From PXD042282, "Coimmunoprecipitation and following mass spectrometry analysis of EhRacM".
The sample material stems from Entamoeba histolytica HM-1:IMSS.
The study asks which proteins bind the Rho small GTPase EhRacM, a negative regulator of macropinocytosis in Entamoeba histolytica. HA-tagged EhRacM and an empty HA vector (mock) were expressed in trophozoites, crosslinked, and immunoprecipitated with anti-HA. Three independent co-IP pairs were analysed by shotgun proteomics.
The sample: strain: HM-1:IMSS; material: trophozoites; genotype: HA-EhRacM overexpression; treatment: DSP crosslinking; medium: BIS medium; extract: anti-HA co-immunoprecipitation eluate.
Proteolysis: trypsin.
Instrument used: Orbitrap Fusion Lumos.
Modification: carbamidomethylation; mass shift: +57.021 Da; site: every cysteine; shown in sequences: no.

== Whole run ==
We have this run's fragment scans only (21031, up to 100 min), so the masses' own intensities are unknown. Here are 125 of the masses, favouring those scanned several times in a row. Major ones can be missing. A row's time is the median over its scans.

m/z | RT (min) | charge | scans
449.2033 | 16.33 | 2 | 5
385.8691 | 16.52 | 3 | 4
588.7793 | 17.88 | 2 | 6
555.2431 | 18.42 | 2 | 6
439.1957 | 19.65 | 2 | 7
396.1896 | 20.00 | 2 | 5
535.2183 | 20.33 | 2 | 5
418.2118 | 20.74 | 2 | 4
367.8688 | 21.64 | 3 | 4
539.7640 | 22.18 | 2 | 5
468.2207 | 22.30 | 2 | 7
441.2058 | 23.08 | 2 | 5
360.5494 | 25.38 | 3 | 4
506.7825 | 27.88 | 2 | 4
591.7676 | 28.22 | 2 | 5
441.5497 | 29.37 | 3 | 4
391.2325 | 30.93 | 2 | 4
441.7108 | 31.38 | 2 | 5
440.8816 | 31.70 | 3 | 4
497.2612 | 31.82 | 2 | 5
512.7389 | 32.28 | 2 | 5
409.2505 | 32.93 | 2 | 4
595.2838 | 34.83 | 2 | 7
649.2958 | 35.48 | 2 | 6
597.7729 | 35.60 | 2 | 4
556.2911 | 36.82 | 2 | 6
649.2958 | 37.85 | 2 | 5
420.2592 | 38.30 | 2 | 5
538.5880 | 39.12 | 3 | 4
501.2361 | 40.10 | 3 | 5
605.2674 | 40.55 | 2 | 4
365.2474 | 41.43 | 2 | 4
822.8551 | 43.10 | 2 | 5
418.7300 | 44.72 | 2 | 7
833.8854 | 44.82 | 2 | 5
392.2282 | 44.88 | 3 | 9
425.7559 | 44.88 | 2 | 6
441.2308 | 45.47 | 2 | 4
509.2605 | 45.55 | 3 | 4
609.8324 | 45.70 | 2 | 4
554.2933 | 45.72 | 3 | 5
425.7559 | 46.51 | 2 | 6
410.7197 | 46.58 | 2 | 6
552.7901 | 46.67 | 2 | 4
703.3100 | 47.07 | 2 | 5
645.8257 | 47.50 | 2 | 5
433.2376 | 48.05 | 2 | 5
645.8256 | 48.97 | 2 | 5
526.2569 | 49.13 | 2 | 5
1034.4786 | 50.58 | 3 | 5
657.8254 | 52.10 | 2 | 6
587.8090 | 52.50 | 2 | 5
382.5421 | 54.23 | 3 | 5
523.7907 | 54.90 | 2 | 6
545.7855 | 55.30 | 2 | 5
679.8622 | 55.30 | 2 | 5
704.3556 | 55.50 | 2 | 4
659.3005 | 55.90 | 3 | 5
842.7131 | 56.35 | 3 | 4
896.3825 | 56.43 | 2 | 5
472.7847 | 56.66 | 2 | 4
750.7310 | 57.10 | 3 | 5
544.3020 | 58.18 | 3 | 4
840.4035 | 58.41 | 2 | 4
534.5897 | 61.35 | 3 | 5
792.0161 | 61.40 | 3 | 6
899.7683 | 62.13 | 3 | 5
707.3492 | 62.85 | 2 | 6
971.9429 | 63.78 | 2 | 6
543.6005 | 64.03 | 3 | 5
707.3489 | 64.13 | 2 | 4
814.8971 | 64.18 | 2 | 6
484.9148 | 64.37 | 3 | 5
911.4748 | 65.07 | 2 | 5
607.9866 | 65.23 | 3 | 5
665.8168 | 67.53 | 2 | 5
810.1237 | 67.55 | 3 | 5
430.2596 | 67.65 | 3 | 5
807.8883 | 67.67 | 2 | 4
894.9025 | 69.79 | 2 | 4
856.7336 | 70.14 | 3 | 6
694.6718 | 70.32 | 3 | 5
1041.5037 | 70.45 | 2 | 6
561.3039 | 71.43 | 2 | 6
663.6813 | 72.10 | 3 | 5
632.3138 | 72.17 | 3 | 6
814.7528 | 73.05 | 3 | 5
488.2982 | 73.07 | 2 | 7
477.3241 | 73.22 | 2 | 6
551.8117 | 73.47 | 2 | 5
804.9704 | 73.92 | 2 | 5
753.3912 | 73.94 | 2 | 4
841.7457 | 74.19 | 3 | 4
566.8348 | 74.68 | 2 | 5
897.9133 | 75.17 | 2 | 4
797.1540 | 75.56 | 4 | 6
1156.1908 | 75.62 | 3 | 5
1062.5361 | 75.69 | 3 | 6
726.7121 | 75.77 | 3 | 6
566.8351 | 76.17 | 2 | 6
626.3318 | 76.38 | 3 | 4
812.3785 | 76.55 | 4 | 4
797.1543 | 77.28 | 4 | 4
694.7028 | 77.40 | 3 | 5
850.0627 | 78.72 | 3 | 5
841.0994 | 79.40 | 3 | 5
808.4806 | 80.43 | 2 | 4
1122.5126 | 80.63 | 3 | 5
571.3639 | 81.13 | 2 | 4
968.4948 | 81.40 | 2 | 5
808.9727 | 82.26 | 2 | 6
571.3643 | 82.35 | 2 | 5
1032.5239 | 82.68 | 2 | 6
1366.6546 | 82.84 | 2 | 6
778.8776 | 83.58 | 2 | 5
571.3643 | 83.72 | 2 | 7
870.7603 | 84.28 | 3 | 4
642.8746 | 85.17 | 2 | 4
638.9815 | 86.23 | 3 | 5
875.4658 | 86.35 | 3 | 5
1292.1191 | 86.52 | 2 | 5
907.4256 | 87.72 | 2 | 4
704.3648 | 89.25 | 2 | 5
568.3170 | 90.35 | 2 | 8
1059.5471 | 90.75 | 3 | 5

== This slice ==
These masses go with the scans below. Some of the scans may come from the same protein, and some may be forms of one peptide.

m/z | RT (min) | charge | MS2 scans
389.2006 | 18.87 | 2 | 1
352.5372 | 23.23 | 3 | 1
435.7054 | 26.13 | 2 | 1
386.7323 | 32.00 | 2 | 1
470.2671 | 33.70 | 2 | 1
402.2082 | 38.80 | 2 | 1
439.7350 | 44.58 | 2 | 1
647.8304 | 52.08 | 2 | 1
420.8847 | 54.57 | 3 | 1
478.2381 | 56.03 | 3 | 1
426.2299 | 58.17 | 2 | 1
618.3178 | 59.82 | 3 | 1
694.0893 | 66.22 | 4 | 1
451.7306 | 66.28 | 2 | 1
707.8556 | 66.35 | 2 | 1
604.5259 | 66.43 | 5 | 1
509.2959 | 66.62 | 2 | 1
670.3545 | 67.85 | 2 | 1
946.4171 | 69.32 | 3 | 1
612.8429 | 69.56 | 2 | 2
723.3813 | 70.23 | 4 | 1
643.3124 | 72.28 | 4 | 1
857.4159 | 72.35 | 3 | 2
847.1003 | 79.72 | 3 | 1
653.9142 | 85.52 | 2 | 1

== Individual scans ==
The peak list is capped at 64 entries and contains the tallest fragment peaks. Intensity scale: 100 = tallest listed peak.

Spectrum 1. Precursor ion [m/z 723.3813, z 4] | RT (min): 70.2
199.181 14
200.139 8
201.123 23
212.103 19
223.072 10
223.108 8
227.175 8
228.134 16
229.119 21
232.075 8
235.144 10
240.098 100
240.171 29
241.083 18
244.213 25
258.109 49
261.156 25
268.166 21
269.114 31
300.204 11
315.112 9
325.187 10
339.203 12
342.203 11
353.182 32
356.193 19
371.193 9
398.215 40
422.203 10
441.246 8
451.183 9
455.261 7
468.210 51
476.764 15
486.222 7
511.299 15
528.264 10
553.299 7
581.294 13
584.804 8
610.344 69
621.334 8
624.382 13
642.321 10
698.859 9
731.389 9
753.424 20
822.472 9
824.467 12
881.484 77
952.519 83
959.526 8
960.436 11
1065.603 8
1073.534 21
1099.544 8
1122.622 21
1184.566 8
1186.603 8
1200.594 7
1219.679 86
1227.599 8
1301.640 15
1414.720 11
Explained peaks:
y2 +NK	261.156
y3 +H	398.215
y4 +L	511.299
y5 +L	624.382
y6 +E	753.424
y7 +A	824.467
y8 +G	881.484
y8²⁺	441.246
y9 +A	952.519
y9²⁺	476.764
y10 +I	1065.603
y11 +G	1122.622
y12 +P	1219.679
y12²⁺	610.344
b2 +EQ	258.109
b3 +L	371.193
b4 +D	486.222
y11-NH3²⁺	553.299
b2-H2O	240.098
b2-NH3	241.083
b3-H2O	353.182
b4-H2O	468.210
b5-H2O	581.294
internal-II-CO	199.181
internal-LD-CO	201.123
internal-II	227.175
internal-LD	229.119
internal-PGI	268.166
internal-PGIA	339.203
internal-LDI	342.203
Suggested sequence: EQLDIILRPDEM(+15.99)TTPGIAGAELLHNK (confidence 99%)

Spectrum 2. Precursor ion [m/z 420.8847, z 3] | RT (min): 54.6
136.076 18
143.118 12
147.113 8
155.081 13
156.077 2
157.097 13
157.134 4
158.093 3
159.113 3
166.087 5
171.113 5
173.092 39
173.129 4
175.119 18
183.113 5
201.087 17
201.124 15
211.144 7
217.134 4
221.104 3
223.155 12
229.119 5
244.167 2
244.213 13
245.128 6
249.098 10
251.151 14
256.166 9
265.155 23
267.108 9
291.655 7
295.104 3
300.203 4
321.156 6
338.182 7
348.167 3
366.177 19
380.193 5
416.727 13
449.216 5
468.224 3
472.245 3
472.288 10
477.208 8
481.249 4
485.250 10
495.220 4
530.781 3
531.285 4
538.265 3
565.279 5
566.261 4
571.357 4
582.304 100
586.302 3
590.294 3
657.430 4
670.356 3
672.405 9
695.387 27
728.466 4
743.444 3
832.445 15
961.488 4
Explained peaks:
y1 +R	175.119
y2 +Y	338.182
y3 +F	485.250
y4 +P	582.304
y4²⁺	291.655
y5 +L	695.387
y6 +H	832.445
y6²⁺	416.727
y7 +E	961.488
y7²⁺	481.249
y8²⁺ +V	530.781
b2 +AE	201.087
b5 +VEH	566.261
y1-NH3	158.093
y2-NH3	321.156
y3-NH3	468.224
y4-NH3	565.279
y7-H2O²⁺	472.245
y9-H2O²⁺	586.302
a2	173.092
a5	538.265
internal-EV-CO	201.124
internal-LP	211.144
internal-PF-CO	217.134
internal-HL-CO	223.155
internal-EV	229.119
internal-PF	245.128
internal-EH-H2O	249.098
internal-HL	251.151
internal-EH	267.108
internal-VEH-H2O	348.167
internal-VEH	366.177
internal-EHL	380.193
internal-EVEH	495.220
Y immonium	136.076
y8²⁺ iso1	531.285
Suggested sequence: AEVEHLPFYR (confidence 99%)

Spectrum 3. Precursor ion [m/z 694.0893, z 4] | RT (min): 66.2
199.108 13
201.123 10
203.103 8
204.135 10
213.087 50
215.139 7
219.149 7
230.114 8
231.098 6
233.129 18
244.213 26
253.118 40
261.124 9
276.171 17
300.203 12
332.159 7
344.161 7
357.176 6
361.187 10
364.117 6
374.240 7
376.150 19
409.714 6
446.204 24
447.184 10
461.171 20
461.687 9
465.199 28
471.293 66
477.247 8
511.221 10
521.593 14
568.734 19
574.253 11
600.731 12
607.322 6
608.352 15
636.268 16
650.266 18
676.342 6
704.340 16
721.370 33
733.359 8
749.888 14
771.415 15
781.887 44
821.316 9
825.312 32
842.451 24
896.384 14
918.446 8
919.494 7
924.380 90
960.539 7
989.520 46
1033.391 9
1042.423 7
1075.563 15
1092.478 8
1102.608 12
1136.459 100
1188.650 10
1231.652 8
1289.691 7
Explained peaks:
y2 +GK	204.135
y4 +GL	374.240
y5 +P	471.293
y6 +H	608.352
y7 +Y	771.415
y8 +A	842.451
y9 +F	989.520
y10 +I	1102.608
y11 +E	1231.652
y13²⁺ +SM(+15.99)	733.359
y14²⁺ +P	781.887
y14³⁺	521.593
b2 +FK	276.171
b5 +PAY	607.322
b6 +N	721.370
b6²⁺	361.187
b7²⁺ +P	409.714
y14-CH4SO²⁺	749.888
b6-NH3	704.340
internal-PAY	332.159
internal-SM(+15.99)E	364.117
internal-PAYN	446.204
internal-EPSM(+15.99)	461.171
internal-PSM(+15.99)EI	574.253
Suggested sequence: FKPAYNPYTEPSM(+15.99)EIFAYHPGLGK (confidence 99%)

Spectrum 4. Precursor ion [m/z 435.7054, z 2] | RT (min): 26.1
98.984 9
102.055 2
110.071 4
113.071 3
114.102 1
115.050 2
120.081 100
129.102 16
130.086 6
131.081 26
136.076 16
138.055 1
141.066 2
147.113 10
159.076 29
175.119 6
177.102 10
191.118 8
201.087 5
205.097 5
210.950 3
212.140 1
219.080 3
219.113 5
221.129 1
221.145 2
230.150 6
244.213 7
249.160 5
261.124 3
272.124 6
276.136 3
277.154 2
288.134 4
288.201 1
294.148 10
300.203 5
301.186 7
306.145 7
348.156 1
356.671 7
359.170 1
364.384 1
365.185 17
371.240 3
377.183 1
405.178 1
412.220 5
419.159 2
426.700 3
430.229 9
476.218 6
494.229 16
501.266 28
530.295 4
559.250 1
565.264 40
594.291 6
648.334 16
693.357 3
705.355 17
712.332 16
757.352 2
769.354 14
Explained peaks:
y1 +K	147.113
y2 +M(+15.99)	294.148
y3 +A	365.185
y4 +E	494.229
y5 +A	565.264
y6 +F	712.332
y6²⁺	356.671
y7 +G	769.354
b2 +TG	159.076
b3 +F	306.145
b4 +A	377.183
y1-H2O	129.102
y1-NH3	130.086
y2-CH4SO	230.150
y2-H2O	276.136
y3-CH4SO	301.186
y3-NH3	348.156
y4-CH4SO	430.229
y4-H2O	476.218
y5-CH4SO	501.266
y6-CH4SO	648.334
y7-CH4SO	705.355
b2-H2O	141.066
b3-H2O	288.134
b4-H2O	359.170
b6-H2O	559.250
a2	131.081
precursor-H2O²⁺	426.700
internal-GF-CO	177.102
internal-FA-CO	191.118
internal-AE	201.087
internal-GF	205.097
internal-AM(+15.99)	219.080
internal-FA	219.113
internal-AEA	272.124
internal-GFAE	405.178
internal-AEAM(+15.99)	419.159
E immonium	102.055
F immonium	120.081
Suggested sequence: TGFAEAM(+15.99)K (confidence 99%)

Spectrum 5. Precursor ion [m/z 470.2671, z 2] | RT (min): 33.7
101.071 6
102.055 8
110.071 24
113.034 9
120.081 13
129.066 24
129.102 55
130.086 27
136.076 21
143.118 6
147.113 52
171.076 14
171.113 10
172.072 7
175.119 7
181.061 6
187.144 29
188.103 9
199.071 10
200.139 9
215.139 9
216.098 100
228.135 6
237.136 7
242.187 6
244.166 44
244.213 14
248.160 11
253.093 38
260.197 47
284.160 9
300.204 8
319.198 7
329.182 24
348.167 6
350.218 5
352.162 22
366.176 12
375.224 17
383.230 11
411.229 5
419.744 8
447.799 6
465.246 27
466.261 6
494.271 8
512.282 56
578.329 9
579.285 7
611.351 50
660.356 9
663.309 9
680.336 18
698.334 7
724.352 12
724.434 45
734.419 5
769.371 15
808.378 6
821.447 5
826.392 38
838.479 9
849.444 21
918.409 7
Explained peaks:
y1 +K	147.113
y2 +L	260.197
y3 +D	375.224
y4 +H	512.282
y5 +V	611.351
y6 +L	724.434
y7 +N	838.479
y7²⁺	419.744
b2 +TN	216.098
b3 +L	329.182
b6 +VHD	680.336
y1-H2O	129.102
y1-NH3	130.086
y2-H2O	242.187
y4-H2O	494.271
y7-NH3	821.447
b2-NH3	199.071
b6-NH3	663.309
a2	188.103
internal-NL-CO	200.139
internal-NL	228.135
internal-VH	237.136
internal-HD	253.093
internal-LVH	350.218
internal-VHD	352.162
internal-HDL	366.176
internal-LVHD	465.246
H immonium	110.071
Suggested sequence: TNLVHDLK (confidence 99%)

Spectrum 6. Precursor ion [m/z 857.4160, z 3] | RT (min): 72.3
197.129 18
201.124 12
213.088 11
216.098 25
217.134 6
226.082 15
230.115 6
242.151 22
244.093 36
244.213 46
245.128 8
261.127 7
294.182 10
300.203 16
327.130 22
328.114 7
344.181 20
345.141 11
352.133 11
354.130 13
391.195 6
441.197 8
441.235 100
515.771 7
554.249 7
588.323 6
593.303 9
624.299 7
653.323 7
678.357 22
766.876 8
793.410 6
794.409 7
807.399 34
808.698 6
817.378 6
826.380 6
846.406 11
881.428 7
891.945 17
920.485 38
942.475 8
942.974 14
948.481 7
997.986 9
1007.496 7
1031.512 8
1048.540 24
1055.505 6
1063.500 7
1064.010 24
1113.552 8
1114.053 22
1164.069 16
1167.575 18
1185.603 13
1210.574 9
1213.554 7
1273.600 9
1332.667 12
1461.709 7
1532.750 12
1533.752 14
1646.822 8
Explained peaks:
y6	678.357
y7 +E	807.399
y8 +I	920.485
y9 +Q	1048.540
y10 +H	1185.603
y10²⁺	593.303
y11 +F	1332.667
y12 +E	1461.709
y13 +A	1532.750
y13²⁺	766.876
y15²⁺ +HL	891.945
y16²⁺ +T	942.475
y18²⁺ +DQ	1064.010
y19²⁺ +V	1113.552
y20²⁺ +T	1164.069
b2 +NE	244.093
b3 +T	345.141
y9-NH3	1031.512
y9-H2O²⁺	515.771
y17-NH3²⁺	997.986
y18-NH3²⁺	1055.505
b2-H2O	226.082
b3-H2O	327.130
b3-NH3	328.114
a2	216.098
internal-TV	201.124
internal-QT	230.115
internal-QI	242.151
y16²⁺ iso1	942.974
y19²⁺ iso1	1114.053
y13 iso1	1533.752
Suggested sequence: NETVDQTHLAEFHQIEGFIADR (confidence 99%)

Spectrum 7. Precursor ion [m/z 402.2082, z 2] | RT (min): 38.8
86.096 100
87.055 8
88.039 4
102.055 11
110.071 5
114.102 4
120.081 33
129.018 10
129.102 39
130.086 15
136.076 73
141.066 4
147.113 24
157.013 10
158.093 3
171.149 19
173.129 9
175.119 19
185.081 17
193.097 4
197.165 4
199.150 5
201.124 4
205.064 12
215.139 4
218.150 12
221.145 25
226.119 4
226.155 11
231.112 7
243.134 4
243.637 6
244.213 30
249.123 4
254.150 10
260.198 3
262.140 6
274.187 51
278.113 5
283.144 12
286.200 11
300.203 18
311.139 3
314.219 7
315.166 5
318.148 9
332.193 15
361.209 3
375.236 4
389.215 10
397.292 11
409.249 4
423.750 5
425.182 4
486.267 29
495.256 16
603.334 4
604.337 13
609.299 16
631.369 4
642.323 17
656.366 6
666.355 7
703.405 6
Explained peaks:
y1 +R	175.119
y2 +V	274.187
y3 +D	389.215
y4 +P	486.267
y4²⁺	243.637
b2 +M(+15.99)G	205.064
b3 +L	318.148
y1-NH3	158.093
b2-CH4SO	141.066
b3-CH4SO	254.150
L/I immonium	86.096
D immonium	88.039
Suggested sequence: M(+15.99)GLPDVR (confidence 99%)

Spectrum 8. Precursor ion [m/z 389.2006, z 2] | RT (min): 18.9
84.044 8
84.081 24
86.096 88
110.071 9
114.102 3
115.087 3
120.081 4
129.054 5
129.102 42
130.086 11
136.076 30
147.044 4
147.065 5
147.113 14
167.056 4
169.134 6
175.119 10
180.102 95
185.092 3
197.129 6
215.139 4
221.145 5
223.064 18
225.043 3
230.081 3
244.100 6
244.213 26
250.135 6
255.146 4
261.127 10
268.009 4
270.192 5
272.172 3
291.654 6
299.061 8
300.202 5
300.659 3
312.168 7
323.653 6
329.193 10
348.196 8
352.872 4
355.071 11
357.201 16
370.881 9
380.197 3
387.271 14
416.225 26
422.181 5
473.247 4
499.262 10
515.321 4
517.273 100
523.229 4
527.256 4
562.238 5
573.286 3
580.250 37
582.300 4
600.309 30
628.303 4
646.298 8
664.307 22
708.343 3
Explained peaks:
y1 +R	175.119
y2 +P	272.172
y3 +G	329.193
y4 +S	416.225
y5 +T	517.273
y6 +M(+15.99)	664.307
b2 +LM(+15.99)	261.127
y2-NH3	255.146
y3-NH3	312.168
y5-H2O	499.262
y5-H2O²⁺	250.135
y6-CH4SO	600.309
y6-H2O	646.298
y6-H2O²⁺	323.653
b2-CH4SO	197.129
precursor-CH4SO²⁺	357.201
precursor-H2O²⁺	380.197
L/I immonium	86.096
Suggested sequence: LM(+15.99)TSGPR (confidence 99%)

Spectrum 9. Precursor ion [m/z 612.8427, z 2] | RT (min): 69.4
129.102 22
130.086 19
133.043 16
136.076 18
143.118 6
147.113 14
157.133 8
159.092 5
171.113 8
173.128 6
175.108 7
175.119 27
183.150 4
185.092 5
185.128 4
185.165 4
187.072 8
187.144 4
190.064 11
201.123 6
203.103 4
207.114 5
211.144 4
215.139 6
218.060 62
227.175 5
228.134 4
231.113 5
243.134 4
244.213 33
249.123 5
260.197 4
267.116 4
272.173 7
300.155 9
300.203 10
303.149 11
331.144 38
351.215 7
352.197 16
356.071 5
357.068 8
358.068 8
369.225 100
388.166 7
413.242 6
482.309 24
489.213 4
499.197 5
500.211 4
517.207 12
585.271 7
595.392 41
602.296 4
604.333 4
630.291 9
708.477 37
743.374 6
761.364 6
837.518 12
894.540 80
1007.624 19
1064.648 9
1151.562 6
Explained peaks:
y1 +R	175.119
y2 +P	272.173
y3 +P	369.225
y4 +L	482.309
y5 +L	595.392
y6 +I	708.477
y7 +E	837.518
y8 +G	894.540
y9 +L	1007.624
y10 +G	1064.648
b2 +CG	218.060
b3 +L	331.144
b4 +G	388.166
b5 +E	517.207
b6 +I	630.291
b7 +L	743.374
y3-H2O	351.215
y3-NH3	352.197
b5-H2O	499.197
a1	133.043
a2	190.064
a3	303.149
a5	489.213
a6	602.296
precursor-NH3²⁺	604.333
internal-GL-CO	143.118
internal-GL	171.113
internal-LP-CO	183.150
internal-GE	187.072
internal-LP	211.144
internal-EI-CO	215.139
internal-IL	227.175
internal-GLG	228.134
internal-EI	243.134
internal-LGE	300.155
internal-LGEI	413.242
Suggested sequence: CGLGEILLPPR (confidence 99%)

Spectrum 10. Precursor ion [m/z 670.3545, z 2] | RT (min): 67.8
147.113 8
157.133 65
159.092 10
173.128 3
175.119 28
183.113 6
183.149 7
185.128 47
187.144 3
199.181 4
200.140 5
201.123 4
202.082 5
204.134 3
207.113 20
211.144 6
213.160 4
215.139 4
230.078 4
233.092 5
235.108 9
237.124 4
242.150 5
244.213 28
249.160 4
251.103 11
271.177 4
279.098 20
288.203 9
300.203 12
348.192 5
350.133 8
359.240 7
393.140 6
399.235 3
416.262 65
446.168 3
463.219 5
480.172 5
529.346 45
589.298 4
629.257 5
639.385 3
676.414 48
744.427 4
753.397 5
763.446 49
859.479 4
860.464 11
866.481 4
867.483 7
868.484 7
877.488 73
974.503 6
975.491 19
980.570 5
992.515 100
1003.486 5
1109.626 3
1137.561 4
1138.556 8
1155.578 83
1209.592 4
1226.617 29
Explained peaks:
y1 +R	175.119
y2 +I	288.203
y3 +A	359.240
y4 +G	416.262
y5 +I	529.346
y6 +F	676.414
y7 +S	763.446
y8 +N	877.488
y9 +D	992.515
y10 +Y	1155.578
y11 +A	1226.617
b2 +LA	185.128
b3 +Y	348.192
b4 +D	463.219
y2-NH3	271.177
y4-NH3	399.235
y8-H2O	859.479
y8-NH3	860.464
y9-H2O	974.503
y9-NH3	975.491
y10-H2O	1137.561
y10-NH3	1138.556
y11-NH3	1209.592
a2	157.133
internal-NS	202.082
internal-AY-CO	207.113
internal-DN	230.078
internal-AY	235.108
internal-IGA	242.150
internal-YD-CO	251.103
internal-YD	279.098
internal-AYD	350.133
internal-YDN	393.140
internal-YDNS	480.172
Suggested sequence: LAYDNSFIGAIR (confidence 99%)

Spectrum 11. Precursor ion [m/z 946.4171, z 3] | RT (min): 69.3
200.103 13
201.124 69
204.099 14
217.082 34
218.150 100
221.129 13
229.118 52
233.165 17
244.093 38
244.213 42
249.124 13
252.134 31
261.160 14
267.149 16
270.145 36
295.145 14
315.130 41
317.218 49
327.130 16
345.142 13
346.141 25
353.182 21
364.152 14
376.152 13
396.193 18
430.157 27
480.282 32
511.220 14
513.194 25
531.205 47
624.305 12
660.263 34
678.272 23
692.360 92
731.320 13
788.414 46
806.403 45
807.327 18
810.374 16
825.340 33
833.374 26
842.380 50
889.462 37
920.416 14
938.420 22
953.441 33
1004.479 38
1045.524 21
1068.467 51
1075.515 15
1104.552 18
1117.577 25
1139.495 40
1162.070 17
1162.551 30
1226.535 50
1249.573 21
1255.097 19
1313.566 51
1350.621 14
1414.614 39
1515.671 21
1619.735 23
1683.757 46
Explained peaks:
y2 +AK	218.150
y3 +V	317.218
y4 +Y	480.282
y6 +PD	692.360
y7 +N	806.403
y8 +M(+15.99)	953.441
y9 +D	1068.467
y10 +A	1139.495
y11 +S	1226.535
y12 +S	1313.566
y13 +T	1414.614
y14 +T	1515.671
y16 +PA	1683.757
y16²⁺	842.380
b3 +DAQ	315.130
b4 +D	430.157
b5 +T	531.205
b6 +F	678.272
b7 +F	825.340
b8 +L	938.420
y2-NH3	201.124
y12-CH4SO	1249.573
y13-CH4SO	1350.621
y16-H2O²⁺	833.374
b5-H2O	513.194
b6-H2O	660.263
b7-H2O	807.327
b8-H2O	920.416
internal-AQ	200.103
internal-DT	217.082
internal-TF-CO	221.129
internal-FL-CO	233.165
internal-QD	244.093
internal-TF	249.124
internal-PAT-H2O	252.134
internal-FL	261.160
internal-FF-CO	267.149
internal-PAT	270.145
internal-FF	295.145
internal-NPD	327.130
internal-QDT	345.142
internal-DTF-H2O	346.141
internal-DTF	364.152
internal-PDY	376.152
internal-TFF	396.193
internal-DTFF	511.220
Suggested sequence: DAQDTFFLSEPATTSSADM(+15.99)NPDYVAK (confidence 99%)

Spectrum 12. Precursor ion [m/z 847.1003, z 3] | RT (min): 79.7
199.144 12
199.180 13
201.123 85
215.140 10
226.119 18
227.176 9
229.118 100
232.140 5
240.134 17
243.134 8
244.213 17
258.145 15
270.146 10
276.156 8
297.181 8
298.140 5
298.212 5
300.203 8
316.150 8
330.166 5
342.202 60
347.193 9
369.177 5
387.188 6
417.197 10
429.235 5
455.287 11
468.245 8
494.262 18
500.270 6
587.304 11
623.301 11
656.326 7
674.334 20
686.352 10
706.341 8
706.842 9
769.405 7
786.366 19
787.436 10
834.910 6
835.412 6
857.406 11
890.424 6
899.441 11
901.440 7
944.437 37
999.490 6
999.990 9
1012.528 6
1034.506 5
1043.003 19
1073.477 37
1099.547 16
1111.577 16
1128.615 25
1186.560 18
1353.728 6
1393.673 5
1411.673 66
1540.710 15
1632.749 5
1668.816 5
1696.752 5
Explained peaks:
y2 +EK	276.156
y3 +A	347.193
y4 +F	494.262
y5 +E	623.301
y6 +Y	786.366
y7 +A	857.406
y8 +S	944.437
y9 +E	1073.477
y10 +I	1186.560
y12 +PQ	1411.673
y12²⁺	706.341
y13 +E	1540.710
y14 +K	1668.816
y14²⁺	834.910
y17²⁺ +SLE	999.490
y18²⁺ +S	1043.003
y19²⁺ +L	1099.547
b2 +DL	229.118
b3 +I	342.202
b4 +L	455.287
b10	1128.615
b12 +PQ	1353.728
y2-H2O	258.145
y3-NH3	330.166
y12-H2O	1393.673
y15-H2O²⁺	890.424
a2	201.123
internal-LI-CO	199.180
internal-LE-CO	215.140
internal-PQ	226.119
internal-LI	227.176
internal-LE	243.134
internal-EKE-H2O	369.177
internal-EKE	387.188
internal-SSLE	417.197
internal-EPQI	468.245
internal-LEKE	500.270
y12²⁺ iso1	706.842
y14²⁺ iso1	835.412
y17²⁺ iso1	999.990
Suggested sequence: DLILSSLEKEPQIESAYEFAEK (confidence 99%)

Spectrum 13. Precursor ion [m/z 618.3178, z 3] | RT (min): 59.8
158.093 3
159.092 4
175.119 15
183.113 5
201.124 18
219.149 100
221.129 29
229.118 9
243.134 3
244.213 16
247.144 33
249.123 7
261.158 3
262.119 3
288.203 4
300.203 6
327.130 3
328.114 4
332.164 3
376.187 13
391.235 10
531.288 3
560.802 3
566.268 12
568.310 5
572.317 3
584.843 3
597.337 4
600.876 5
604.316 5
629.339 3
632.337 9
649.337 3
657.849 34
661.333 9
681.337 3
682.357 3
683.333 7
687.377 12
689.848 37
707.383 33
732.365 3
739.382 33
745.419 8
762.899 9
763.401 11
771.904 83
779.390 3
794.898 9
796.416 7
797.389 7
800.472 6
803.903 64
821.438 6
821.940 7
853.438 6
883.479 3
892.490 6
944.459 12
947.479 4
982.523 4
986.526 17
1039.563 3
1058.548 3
Explained peaks:
y1 +R	175.119
y2 +L	288.203
y5 +PEM(+15.99)	661.333
y9²⁺	560.802
y10²⁺ +S	604.316
y12²⁺ +GN	689.848
y13²⁺ +V	739.382
y14²⁺ +E	803.903
y15²⁺ +V	853.438
b2 +FV	247.144
b3 +E	376.187
y1-NH3	158.093
y5-CH4SO	597.337
y7-NH3	947.479
y10-CH4SO²⁺	572.317
y12-CH4SO²⁺	657.849
y12-NH3²⁺	681.337
y13-CH4SO²⁺	707.383
y14-CH4SO²⁺	771.904
y14-H2O²⁺	794.898
y15-CH4SO²⁺	821.438
a2	219.149
internal-VE-CO	201.124
internal-VE	229.118
y15-CH4SO²⁺ iso1	821.940
Suggested sequence: FVEVGNSGVFRPEM(+15.99)LR (confidence 99%)

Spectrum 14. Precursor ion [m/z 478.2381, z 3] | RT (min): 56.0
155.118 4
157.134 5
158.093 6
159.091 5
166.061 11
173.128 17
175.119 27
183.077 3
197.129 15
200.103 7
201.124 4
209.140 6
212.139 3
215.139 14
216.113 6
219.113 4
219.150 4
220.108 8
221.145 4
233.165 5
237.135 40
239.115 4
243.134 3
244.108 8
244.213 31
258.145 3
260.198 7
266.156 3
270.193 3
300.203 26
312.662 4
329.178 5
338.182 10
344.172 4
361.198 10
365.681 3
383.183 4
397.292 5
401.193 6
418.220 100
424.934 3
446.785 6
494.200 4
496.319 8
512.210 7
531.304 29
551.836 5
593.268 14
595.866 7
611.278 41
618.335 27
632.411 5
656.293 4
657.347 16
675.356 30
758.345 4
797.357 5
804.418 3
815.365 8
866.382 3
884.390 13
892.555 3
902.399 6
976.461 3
Explained peaks:
y1 +R	175.119
y2 +W	361.198
y3 +G	418.220
y4 +I	531.304
y4²⁺	266.156
y5 +S	618.335
y6 +G	675.356
b2 +VH	237.135
b3 +T	338.182
b6 +TGD	611.278
b7 +F	758.345
b8 +G	815.365
b9 +S	902.399
y1-NH3	158.093
y2-NH3	344.172
y3-NH3	401.193
y6-H2O	657.347
y6-H2O²⁺	329.178
y7-H2O	804.418
y9-H2O	976.461
b6-H2O	593.268
b8-H2O	797.357
b9-H2O	884.390
a2	209.140
internal-SI-CO	173.128
internal-SI	201.124
internal-GW-CO	216.113
internal-HT	239.115
internal-GW	244.108
internal-GSI	258.145
W immonium	159.091
Suggested sequence: VHTTGDFGSIGWR (confidence 99%)

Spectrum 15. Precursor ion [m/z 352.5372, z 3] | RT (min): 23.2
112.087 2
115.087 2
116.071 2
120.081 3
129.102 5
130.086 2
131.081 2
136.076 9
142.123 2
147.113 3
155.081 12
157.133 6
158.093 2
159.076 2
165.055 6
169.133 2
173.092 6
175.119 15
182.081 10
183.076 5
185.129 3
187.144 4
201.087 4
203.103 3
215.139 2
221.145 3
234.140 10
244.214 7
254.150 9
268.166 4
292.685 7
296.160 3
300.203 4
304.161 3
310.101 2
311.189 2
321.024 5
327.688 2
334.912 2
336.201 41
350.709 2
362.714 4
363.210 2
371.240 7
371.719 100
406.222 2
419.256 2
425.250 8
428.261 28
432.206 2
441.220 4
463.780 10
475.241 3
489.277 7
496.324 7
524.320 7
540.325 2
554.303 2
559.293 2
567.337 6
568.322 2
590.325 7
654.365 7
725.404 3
Explained peaks:
y1 +R	175.119
y3 +PV	371.240
y5²⁺ +GR	292.685
y6²⁺ +S	336.201
y7²⁺ +A	371.719
y8²⁺ +I	428.261
y9²⁺ +A	463.780
b2 +EA	201.087
y1-NH3	158.093
y5-NH3	567.337
y6-NH3	654.365
y6-NH3²⁺	327.688
y7-NH3	725.404
y7-H2O²⁺	362.714
y7-NH3²⁺	363.210
y8-H2O²⁺	419.256
b2-H2O	183.076
b3-H2O	296.160
a2	173.092
internal-AS-CO	131.081
internal-AI-CO	157.133
internal-AS	159.076
internal-AI	185.129
R-NH3 immonium	112.087
Suggested sequence: EAIASGRPVR (confidence 99%)

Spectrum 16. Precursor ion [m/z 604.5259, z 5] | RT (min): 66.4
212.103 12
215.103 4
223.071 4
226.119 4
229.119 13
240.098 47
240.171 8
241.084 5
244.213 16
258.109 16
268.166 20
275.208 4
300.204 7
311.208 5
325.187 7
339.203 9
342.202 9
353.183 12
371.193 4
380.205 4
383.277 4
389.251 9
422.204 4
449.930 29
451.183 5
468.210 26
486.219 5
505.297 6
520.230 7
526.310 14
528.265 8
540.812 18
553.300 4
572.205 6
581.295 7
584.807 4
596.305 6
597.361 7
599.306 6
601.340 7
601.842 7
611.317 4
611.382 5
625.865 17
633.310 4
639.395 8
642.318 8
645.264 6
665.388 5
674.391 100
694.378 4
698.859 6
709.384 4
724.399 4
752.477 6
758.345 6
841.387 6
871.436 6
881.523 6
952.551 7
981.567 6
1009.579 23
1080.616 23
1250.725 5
Compared with scan 1, this peptide measures about 128.10 Da heavier. The peaks in common include scan 1's b2, b3 and b4. Shifted by that mass: scan 1's y2 to 389.251 (y3 here), y3 to 526.310 (y4 here), y4 to 639.395 (y5 here), y5 to 752.477 (y6 here), y6 to 881.523 (y7 here).
Explained peaks:
y2 +KK	275.208
y3 +N	389.251
y4 +H	526.310
y5 +L	639.395
y6 +L	752.477
y7 +E	881.523
y8 +A	952.551
y9 +G	1009.579
y9²⁺	505.297
y10 +A	1080.616
y10²⁺	540.812
y12 +GI	1250.725
y12²⁺	625.865
y13²⁺ +P	674.391
y13³⁺	449.930
b2 +EQ	258.109
b3 +L	371.193
b4 +D	486.219
b5 +I	599.306
b8 +ILR	981.567
y13-H2O²⁺	665.388
b2-H2O	240.098
b2-NH3	241.084
b3-H2O	353.183
b4-H2O	468.210
b5-H2O	581.295
b6-H2O	694.378
internal-LD	229.119
internal-PGI	268.166
internal-PGIA	339.203
internal-LDI	342.202
internal-HNK	380.205
internal-ILR	383.277
Suggested sequence: EQLDIILRPDEM(+15.99)TTPGIAGAELLHNKK (confidence 99%)

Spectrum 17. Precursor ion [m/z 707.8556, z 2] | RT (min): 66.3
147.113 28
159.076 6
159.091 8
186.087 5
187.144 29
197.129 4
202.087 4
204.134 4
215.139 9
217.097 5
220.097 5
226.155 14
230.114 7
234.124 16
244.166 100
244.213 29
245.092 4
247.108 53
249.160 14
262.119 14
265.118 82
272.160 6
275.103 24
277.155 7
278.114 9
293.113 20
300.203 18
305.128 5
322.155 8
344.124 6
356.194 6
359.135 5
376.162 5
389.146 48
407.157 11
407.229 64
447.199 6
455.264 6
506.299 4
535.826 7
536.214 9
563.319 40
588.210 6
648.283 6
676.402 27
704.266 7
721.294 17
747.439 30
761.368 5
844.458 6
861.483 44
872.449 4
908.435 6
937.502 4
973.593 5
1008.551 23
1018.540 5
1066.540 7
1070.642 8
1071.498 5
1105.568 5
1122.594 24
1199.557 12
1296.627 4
Explained peaks:
y1 +K	147.113
y2 +P	244.166
y3 +Y	407.229
y4 +V	506.299
y5 +G	563.319
y6 +L	676.402
y7 +A	747.439
y8 +N	861.483
y9 +F	1008.551
y10 +N	1122.594
b2 +EY	293.113
b3 +N	407.157
y2-H2O	226.155
y8-NH3	844.458
y10-NH3	1105.568
b2-H2O	275.103
b3-H2O	389.146
b4-H2O	536.214
b6-H2O	721.294
a2	265.118
internal-NA	186.087
internal-NF-CO	234.124
internal-NF	262.119
internal-YN	278.114
internal-NALG	356.194
internal-NFN	376.162
internal-NFNA	447.199
Suggested sequence: EYNFNALGVYPK (confidence 99%)

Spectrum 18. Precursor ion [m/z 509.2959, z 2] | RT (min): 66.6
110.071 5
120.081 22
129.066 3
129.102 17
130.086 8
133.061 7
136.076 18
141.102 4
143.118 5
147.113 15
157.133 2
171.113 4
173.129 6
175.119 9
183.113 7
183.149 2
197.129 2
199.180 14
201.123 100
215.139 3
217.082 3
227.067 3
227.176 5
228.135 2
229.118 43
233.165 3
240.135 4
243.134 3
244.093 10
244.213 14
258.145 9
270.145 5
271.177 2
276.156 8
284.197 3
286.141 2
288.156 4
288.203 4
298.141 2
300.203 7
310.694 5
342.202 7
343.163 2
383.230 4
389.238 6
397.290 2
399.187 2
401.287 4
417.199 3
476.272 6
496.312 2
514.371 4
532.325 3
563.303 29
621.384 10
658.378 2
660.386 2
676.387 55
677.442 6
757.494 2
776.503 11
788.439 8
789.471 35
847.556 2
Compared with scan 12, the neutral mass is about 1521.70 Da lighter. Shared peaks include that scan's b2, b3 and y2. Shifted by that mass: scan 12's y14 to 147.113 (y1 here).
Explained peaks:
y1 +K	147.113
y2 +E	276.156
y3 +L	389.238
y4 +S	476.272
y5 +S	563.303
y6 +L	676.387
y7 +I	789.471
b2 +DL	229.118
b3 +I	342.202
y1-H2O	129.102
y1-NH3	130.086
y2-H2O	258.145
y6-H2O	658.378
a2	201.123
internal-LI-CO	199.180
internal-LE-CO	215.139
internal-LI	227.176
internal-LE	243.134
internal-LSS-H2O	270.145
internal-LSS	288.156
internal-SSLE	417.199
Suggested sequence: DLILSSLEK (confidence 99%)

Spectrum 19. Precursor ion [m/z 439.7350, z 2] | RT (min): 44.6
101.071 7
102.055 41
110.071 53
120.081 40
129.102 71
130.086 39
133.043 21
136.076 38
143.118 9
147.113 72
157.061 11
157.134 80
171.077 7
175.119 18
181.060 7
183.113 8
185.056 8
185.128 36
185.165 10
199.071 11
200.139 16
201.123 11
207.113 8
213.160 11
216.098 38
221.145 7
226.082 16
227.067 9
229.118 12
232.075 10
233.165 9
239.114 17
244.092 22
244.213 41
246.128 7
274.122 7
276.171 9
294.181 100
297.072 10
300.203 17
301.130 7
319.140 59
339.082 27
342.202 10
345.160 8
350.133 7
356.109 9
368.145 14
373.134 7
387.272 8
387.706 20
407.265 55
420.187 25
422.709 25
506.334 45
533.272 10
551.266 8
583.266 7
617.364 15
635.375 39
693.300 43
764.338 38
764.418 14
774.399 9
Explained peaks:
y1 +K	147.113
y2 +F	294.181
y3 +I	407.265
y4 +V	506.334
y5 +E	635.375
y6 +E	764.418
b2 +NE	244.092
b3 +E	373.134
y1-H2O	129.102
y1-NH3	130.086
y2-H2O	276.171
y5-H2O	617.364
b2-H2O	226.082
b2-NH3	227.067
b3-NH3	356.109
a2	216.098
internal-EVI	342.202
E immonium	102.055
F immonium	120.081
Suggested sequence: NEEVIFK (confidence 99%)

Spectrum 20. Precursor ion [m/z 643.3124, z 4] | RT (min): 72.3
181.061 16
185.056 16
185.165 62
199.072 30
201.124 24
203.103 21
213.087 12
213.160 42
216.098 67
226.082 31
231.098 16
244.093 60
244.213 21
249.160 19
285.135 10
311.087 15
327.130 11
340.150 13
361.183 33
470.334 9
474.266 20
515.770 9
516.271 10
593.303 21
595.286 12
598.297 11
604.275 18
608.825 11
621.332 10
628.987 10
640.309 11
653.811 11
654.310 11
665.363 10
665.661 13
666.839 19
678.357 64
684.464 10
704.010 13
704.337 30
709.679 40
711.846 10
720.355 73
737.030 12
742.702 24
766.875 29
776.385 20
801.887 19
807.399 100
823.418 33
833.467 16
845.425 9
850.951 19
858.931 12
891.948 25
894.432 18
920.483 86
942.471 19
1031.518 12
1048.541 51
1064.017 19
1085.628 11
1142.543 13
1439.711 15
Same neutral mass as scan 6, in a different charge state and at about the same time. The peaks in common include that scan's y7, y8, y9, y10²⁺, y13²⁺, y15²⁺, y16²⁺ and y18²⁺.
Explained peaks:
y3 +ADR	361.183
y4 +I	474.266
y5 +F	621.332
y6 +G	678.357
y7 +E	807.399
y8 +I	920.483
y9 +Q	1048.541
y10²⁺ +H	593.303
y11²⁺ +F	666.839
y13²⁺ +AE	766.875
y14²⁺ +L	823.418
y15²⁺ +H	891.948
y16²⁺ +T	942.471
y18²⁺ +DQ	1064.017
y18³⁺	709.679
y19³⁺ +V	742.702
y20³⁺ +T	776.385
b2 +NE	244.093
y9-NH3	1031.518
y9-H2O²⁺	515.770
b2-H2O	226.082
b3-H2O	327.130
a2	216.098
internal-TV	201.124
internal-ET-CO	203.103
internal-ET-H2O	213.087
internal-ET	231.098
internal-FH	285.135
y9-H2O²⁺ iso1	516.271
Suggested sequence: NETVDQTHLAEFHQIEGFIADR (confidence 99%)

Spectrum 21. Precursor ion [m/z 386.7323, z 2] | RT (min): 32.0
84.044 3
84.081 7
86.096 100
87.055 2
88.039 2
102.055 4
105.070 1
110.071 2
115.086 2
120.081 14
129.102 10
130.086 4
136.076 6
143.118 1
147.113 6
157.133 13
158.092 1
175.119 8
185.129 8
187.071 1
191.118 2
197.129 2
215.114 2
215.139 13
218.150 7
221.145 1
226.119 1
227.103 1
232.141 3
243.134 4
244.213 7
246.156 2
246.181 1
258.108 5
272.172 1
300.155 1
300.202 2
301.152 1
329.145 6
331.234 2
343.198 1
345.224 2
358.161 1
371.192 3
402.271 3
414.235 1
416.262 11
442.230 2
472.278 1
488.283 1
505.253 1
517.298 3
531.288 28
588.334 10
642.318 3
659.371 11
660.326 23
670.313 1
Explained peaks:
y1 +K	147.113
y2 +A	218.150
y3 +I	331.234
y4 +A	402.271
y5 +D	517.298
y6 +A	588.334
y7 +A	659.371
b2 +LA	185.129
b4 +AD	371.192
b5 +A	442.230
y1-H2O	129.102
y1-NH3	130.086
a2	157.133
a4	343.198
a5	414.235
internal-AD	187.071
internal-AAD	258.108
internal-DAI	300.155
internal-AADA	329.145
K-NH3 immonium	84.081
L/I immonium	86.096
D immonium	88.039
Suggested sequence: LAADAIAK (confidence 99%)
Probably co-isolated: IEDALGR [z=2] - y1 175.119, y2 232.141, b2 243.134, y3 345.224, b3 358.161, y4 416.262, y5 531.288, y6 660.326

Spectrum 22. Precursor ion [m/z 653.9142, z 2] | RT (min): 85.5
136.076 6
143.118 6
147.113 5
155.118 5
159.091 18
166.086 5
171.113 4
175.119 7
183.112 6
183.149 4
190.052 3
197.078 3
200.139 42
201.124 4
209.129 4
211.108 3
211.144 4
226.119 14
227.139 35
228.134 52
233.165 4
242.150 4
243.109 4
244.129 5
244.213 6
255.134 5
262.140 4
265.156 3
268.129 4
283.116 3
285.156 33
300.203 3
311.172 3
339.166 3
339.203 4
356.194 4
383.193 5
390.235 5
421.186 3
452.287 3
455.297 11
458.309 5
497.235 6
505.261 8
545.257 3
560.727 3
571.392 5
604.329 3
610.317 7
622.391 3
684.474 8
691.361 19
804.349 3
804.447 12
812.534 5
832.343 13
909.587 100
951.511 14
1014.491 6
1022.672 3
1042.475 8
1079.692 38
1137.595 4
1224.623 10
Explained peaks:
y1 +R	175.119
y4 +AVI	458.309
y5 +I	571.392
y6 +L	684.474
y7 +Q	812.534
y8 +P	909.587
y8²⁺	455.297
y9 +L	1022.672
y10 +G	1079.692
b2 +NI	228.134
b3 +G	285.156
b2-NH3	211.108
b3-NH3	268.129
a2	200.139
internal-IG-CO	143.118
internal-IG	171.113
internal-LP-CO	183.149
internal-LP	211.144
internal-PQ	226.119
internal-QL	242.150
internal-LPQ	339.203
internal-LPQL	452.287
internal-PQLIAV	622.391
Suggested sequence: NIGLPQLIAVIR (confidence 99%)

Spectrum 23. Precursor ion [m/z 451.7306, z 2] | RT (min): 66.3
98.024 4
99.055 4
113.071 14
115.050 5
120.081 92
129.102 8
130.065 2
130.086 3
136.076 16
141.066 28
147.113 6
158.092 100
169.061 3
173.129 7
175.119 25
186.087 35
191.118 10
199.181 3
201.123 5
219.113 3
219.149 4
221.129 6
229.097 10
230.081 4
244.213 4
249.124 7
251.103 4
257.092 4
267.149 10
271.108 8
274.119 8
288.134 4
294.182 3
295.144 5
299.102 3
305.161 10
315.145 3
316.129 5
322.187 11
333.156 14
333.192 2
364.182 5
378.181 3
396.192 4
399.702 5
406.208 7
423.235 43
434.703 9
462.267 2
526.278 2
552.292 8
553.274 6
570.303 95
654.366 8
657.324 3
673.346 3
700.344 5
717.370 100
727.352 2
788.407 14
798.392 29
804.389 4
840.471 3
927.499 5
Explained peaks:
y1 +R	175.119
y2 +F	322.187
y3 +T	423.235
y4 +F	570.303
y5 +F	717.370
y6 +A	788.407
b2 +NA	186.087
b3 +F	333.156
y3-NH3	406.208
y4-H2O	552.292
y4-NH3	553.274
y5-NH3	700.344
b2-NH3	169.061
b3-H2O	315.145
b3-NH3	316.129
a2	158.092
a3	305.161
internal-AF-CO	191.118
internal-AF	219.113
internal-FT-CO	221.129
internal-FT	249.124
internal-FF-CO	267.149
internal-FF	295.144
internal-FFT-H2O	378.181
internal-FFT	396.192
F immonium	120.081
Suggested sequence: NAFFTFR (confidence 99%)

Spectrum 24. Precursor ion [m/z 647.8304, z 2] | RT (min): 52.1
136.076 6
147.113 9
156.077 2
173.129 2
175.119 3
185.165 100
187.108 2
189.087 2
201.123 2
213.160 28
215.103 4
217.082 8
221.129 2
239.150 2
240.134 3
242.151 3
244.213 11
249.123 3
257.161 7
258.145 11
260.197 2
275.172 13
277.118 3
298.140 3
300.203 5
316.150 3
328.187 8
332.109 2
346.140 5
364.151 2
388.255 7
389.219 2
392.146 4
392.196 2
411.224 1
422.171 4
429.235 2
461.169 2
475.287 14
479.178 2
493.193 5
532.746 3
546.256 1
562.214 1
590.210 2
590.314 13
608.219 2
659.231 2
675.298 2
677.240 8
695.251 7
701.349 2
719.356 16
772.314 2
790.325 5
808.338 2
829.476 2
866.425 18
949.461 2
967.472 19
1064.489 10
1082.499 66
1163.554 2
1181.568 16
Explained peaks:
y1 +K	147.113
y2 +Q	275.172
y3 +I	388.255
y4 +S	475.287
y5 +D	590.314
y6 +E	719.356
y7 +F	866.425
y8 +T	967.472
y9 +D	1082.499
y10 +V	1181.568
b2 +IV	213.160
b3 +D	328.187
b4 +T	429.235
y2-H2O	257.161
y2-NH3	258.145
y6-H2O	701.349
y8-H2O	949.461
y9-H2O	1064.489
y9-H2O²⁺	532.746
y10-H2O	1163.554
b4-H2O	411.224
a2	185.165
internal-SI-CO	173.129
internal-VD-CO	187.108
internal-DT-CO	189.087
internal-SI	201.123
internal-VD	215.103
internal-DT	217.082
internal-TF-CO	221.129
internal-IQ	242.151
internal-TF	249.123
internal-FE	277.118
internal-VDT-H2O	298.140
internal-VDT	316.150
internal-EDS	332.109
internal-DTF-H2O	346.140
internal-DTF	364.151
internal-FED	392.146
internal-FEDS	479.178
internal-DTFE	493.193
Suggested sequence: IVDTFEDSIQK (confidence 99%)

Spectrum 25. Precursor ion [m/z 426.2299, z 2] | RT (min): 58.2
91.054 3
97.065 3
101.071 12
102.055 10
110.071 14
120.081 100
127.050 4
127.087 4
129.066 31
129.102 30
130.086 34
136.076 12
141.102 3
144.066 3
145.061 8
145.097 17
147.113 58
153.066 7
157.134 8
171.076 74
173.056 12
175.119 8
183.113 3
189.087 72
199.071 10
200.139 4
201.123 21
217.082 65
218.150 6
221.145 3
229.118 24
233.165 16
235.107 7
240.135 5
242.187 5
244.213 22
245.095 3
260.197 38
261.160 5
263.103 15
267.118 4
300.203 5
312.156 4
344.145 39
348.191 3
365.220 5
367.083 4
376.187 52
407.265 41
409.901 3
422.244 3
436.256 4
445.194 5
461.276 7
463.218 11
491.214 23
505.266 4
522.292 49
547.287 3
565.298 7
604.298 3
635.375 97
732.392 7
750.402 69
Explained peaks:
y1 +K	147.113
y2 +I	260.197
y3 +F	407.265
y4 +D	522.292
y5 +L	635.375
y6 +D	750.402
b2 +TD	217.082
b4 +LD	445.194
y1-H2O	129.102
y1-NH3	130.086
y2-H2O	242.187
y4-NH3	505.266
y6-H2O	732.392
b2-H2O	199.071
b3-H2O	312.156
a2	189.087
internal-DL-CO	201.123
internal-DL	229.118
internal-FI-CO	233.165
internal-DF-CO	235.107
internal-FI	261.160
internal-DF	263.103
internal-DLD	344.145
internal-LDF	376.187
internal-DLDF	491.214
F immonium	120.081
Suggested sequence: TDLDFIK (confidence 99%)

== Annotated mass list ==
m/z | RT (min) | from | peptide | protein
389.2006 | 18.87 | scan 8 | LM(+15.99)TSGPR | fumarate hydratase (C4M220)
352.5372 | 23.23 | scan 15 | EAIASGRPVR | fumarate hydratase (C4M220)
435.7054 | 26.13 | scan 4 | TGFAEAM(+15.99)K | phenylalanine--tRNA ligase (C4M538)
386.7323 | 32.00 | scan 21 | LAADAIAK | phenylalanine--tRNA ligase (C4M538)
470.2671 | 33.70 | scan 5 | TNLVHDLK | fumarate hydratase (C4M220)
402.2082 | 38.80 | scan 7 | M(+15.99)GLPDVR | phenylalanine--tRNA ligase (C4M538)
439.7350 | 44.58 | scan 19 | NEEVIFK | phenylalanine--tRNA ligase (C4M538)
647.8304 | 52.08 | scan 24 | IVDTFEDSIQK | phenylalanine--tRNA ligase (C4M538)
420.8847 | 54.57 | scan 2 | AEVEHLPFYR | phenylalanine--tRNA ligase (C4M538)
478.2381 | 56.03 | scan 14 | VHTTGDFGSIGWR | phenylalanine--tRNA ligase (C4M538)
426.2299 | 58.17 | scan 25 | TDLDFIK | phenylalanine--tRNA ligase (C4M538)
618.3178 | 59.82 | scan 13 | FVEVGNSGVFRPEM(+15.99)LR | phenylalanine--tRNA ligase (C4M538)
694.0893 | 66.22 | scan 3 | FKPAYNPYTEPSM(+15.99)EIFAYHPGLGK | phenylalanine--tRNA ligase (C4M538)
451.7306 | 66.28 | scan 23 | NAFFTFR | fumarate hydratase (C4M220)
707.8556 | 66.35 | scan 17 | EYNFNALGVYPK | phenylalanine--tRNA ligase (C4M538)
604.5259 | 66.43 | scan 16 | EQLDIILRPDEM(+15.99)TTPGIAGAELLHNKK | fumarate hydratase (C4M220)
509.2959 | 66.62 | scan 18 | DLILSSLEK | phenylalanine--tRNA ligase (C4M538)
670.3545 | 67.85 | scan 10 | LAYDNSFIGAIR | phenylalanine--tRNA ligase (C4M538)
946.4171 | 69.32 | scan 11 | DAQDTFFLSEPATTSSADM(+15.99)NPDYVAK | phenylalanine--tRNA ligase (C4M538)
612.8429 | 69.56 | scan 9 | CGLGEILLPPR | fumarate hydratase (C4M220)
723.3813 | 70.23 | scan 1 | EQLDIILRPDEM(+15.99)TTPGIAGAELLHNK | fumarate hydratase (C4M220)
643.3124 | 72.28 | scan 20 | NETVDQTHLAEFHQIEGFIADR | phenylalanine--tRNA ligase (C4M538)
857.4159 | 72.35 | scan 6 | NETVDQTHLAEFHQIEGFIADR | phenylalanine--tRNA ligase (C4M538)
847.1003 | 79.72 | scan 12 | DLILSSLEKEPQIESAYEFAEK | phenylalanine--tRNA ligase (C4M538)
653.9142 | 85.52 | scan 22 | NIGLPQLIAVIR | phenylalanine--tRNA ligase (C4M538)

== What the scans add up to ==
- Scans 1, 5, 8, 9, 15, 16 and 23: 7 peptides of fumarate hydratase (EHI_150390, C4M220). These scans cover residues 295-312, 376-390, 425-434 and 446-472 of its 472 residues.
- Scans 2, 3, 4, 6, 7, 10, 11, 12, 13, 14, 17, 18, 19, 20, 21, 22, 24 and 25: 17 peptides of phenylalanine--tRNA ligase (EHI_078230, C4M538). These scans cover residues 5-26, 29-40, 89-106, 120-130, 144-150, 198-209, 261-286, 290-302, 330-337, 355-388, 394-440 and 478-484 of its 493 residues.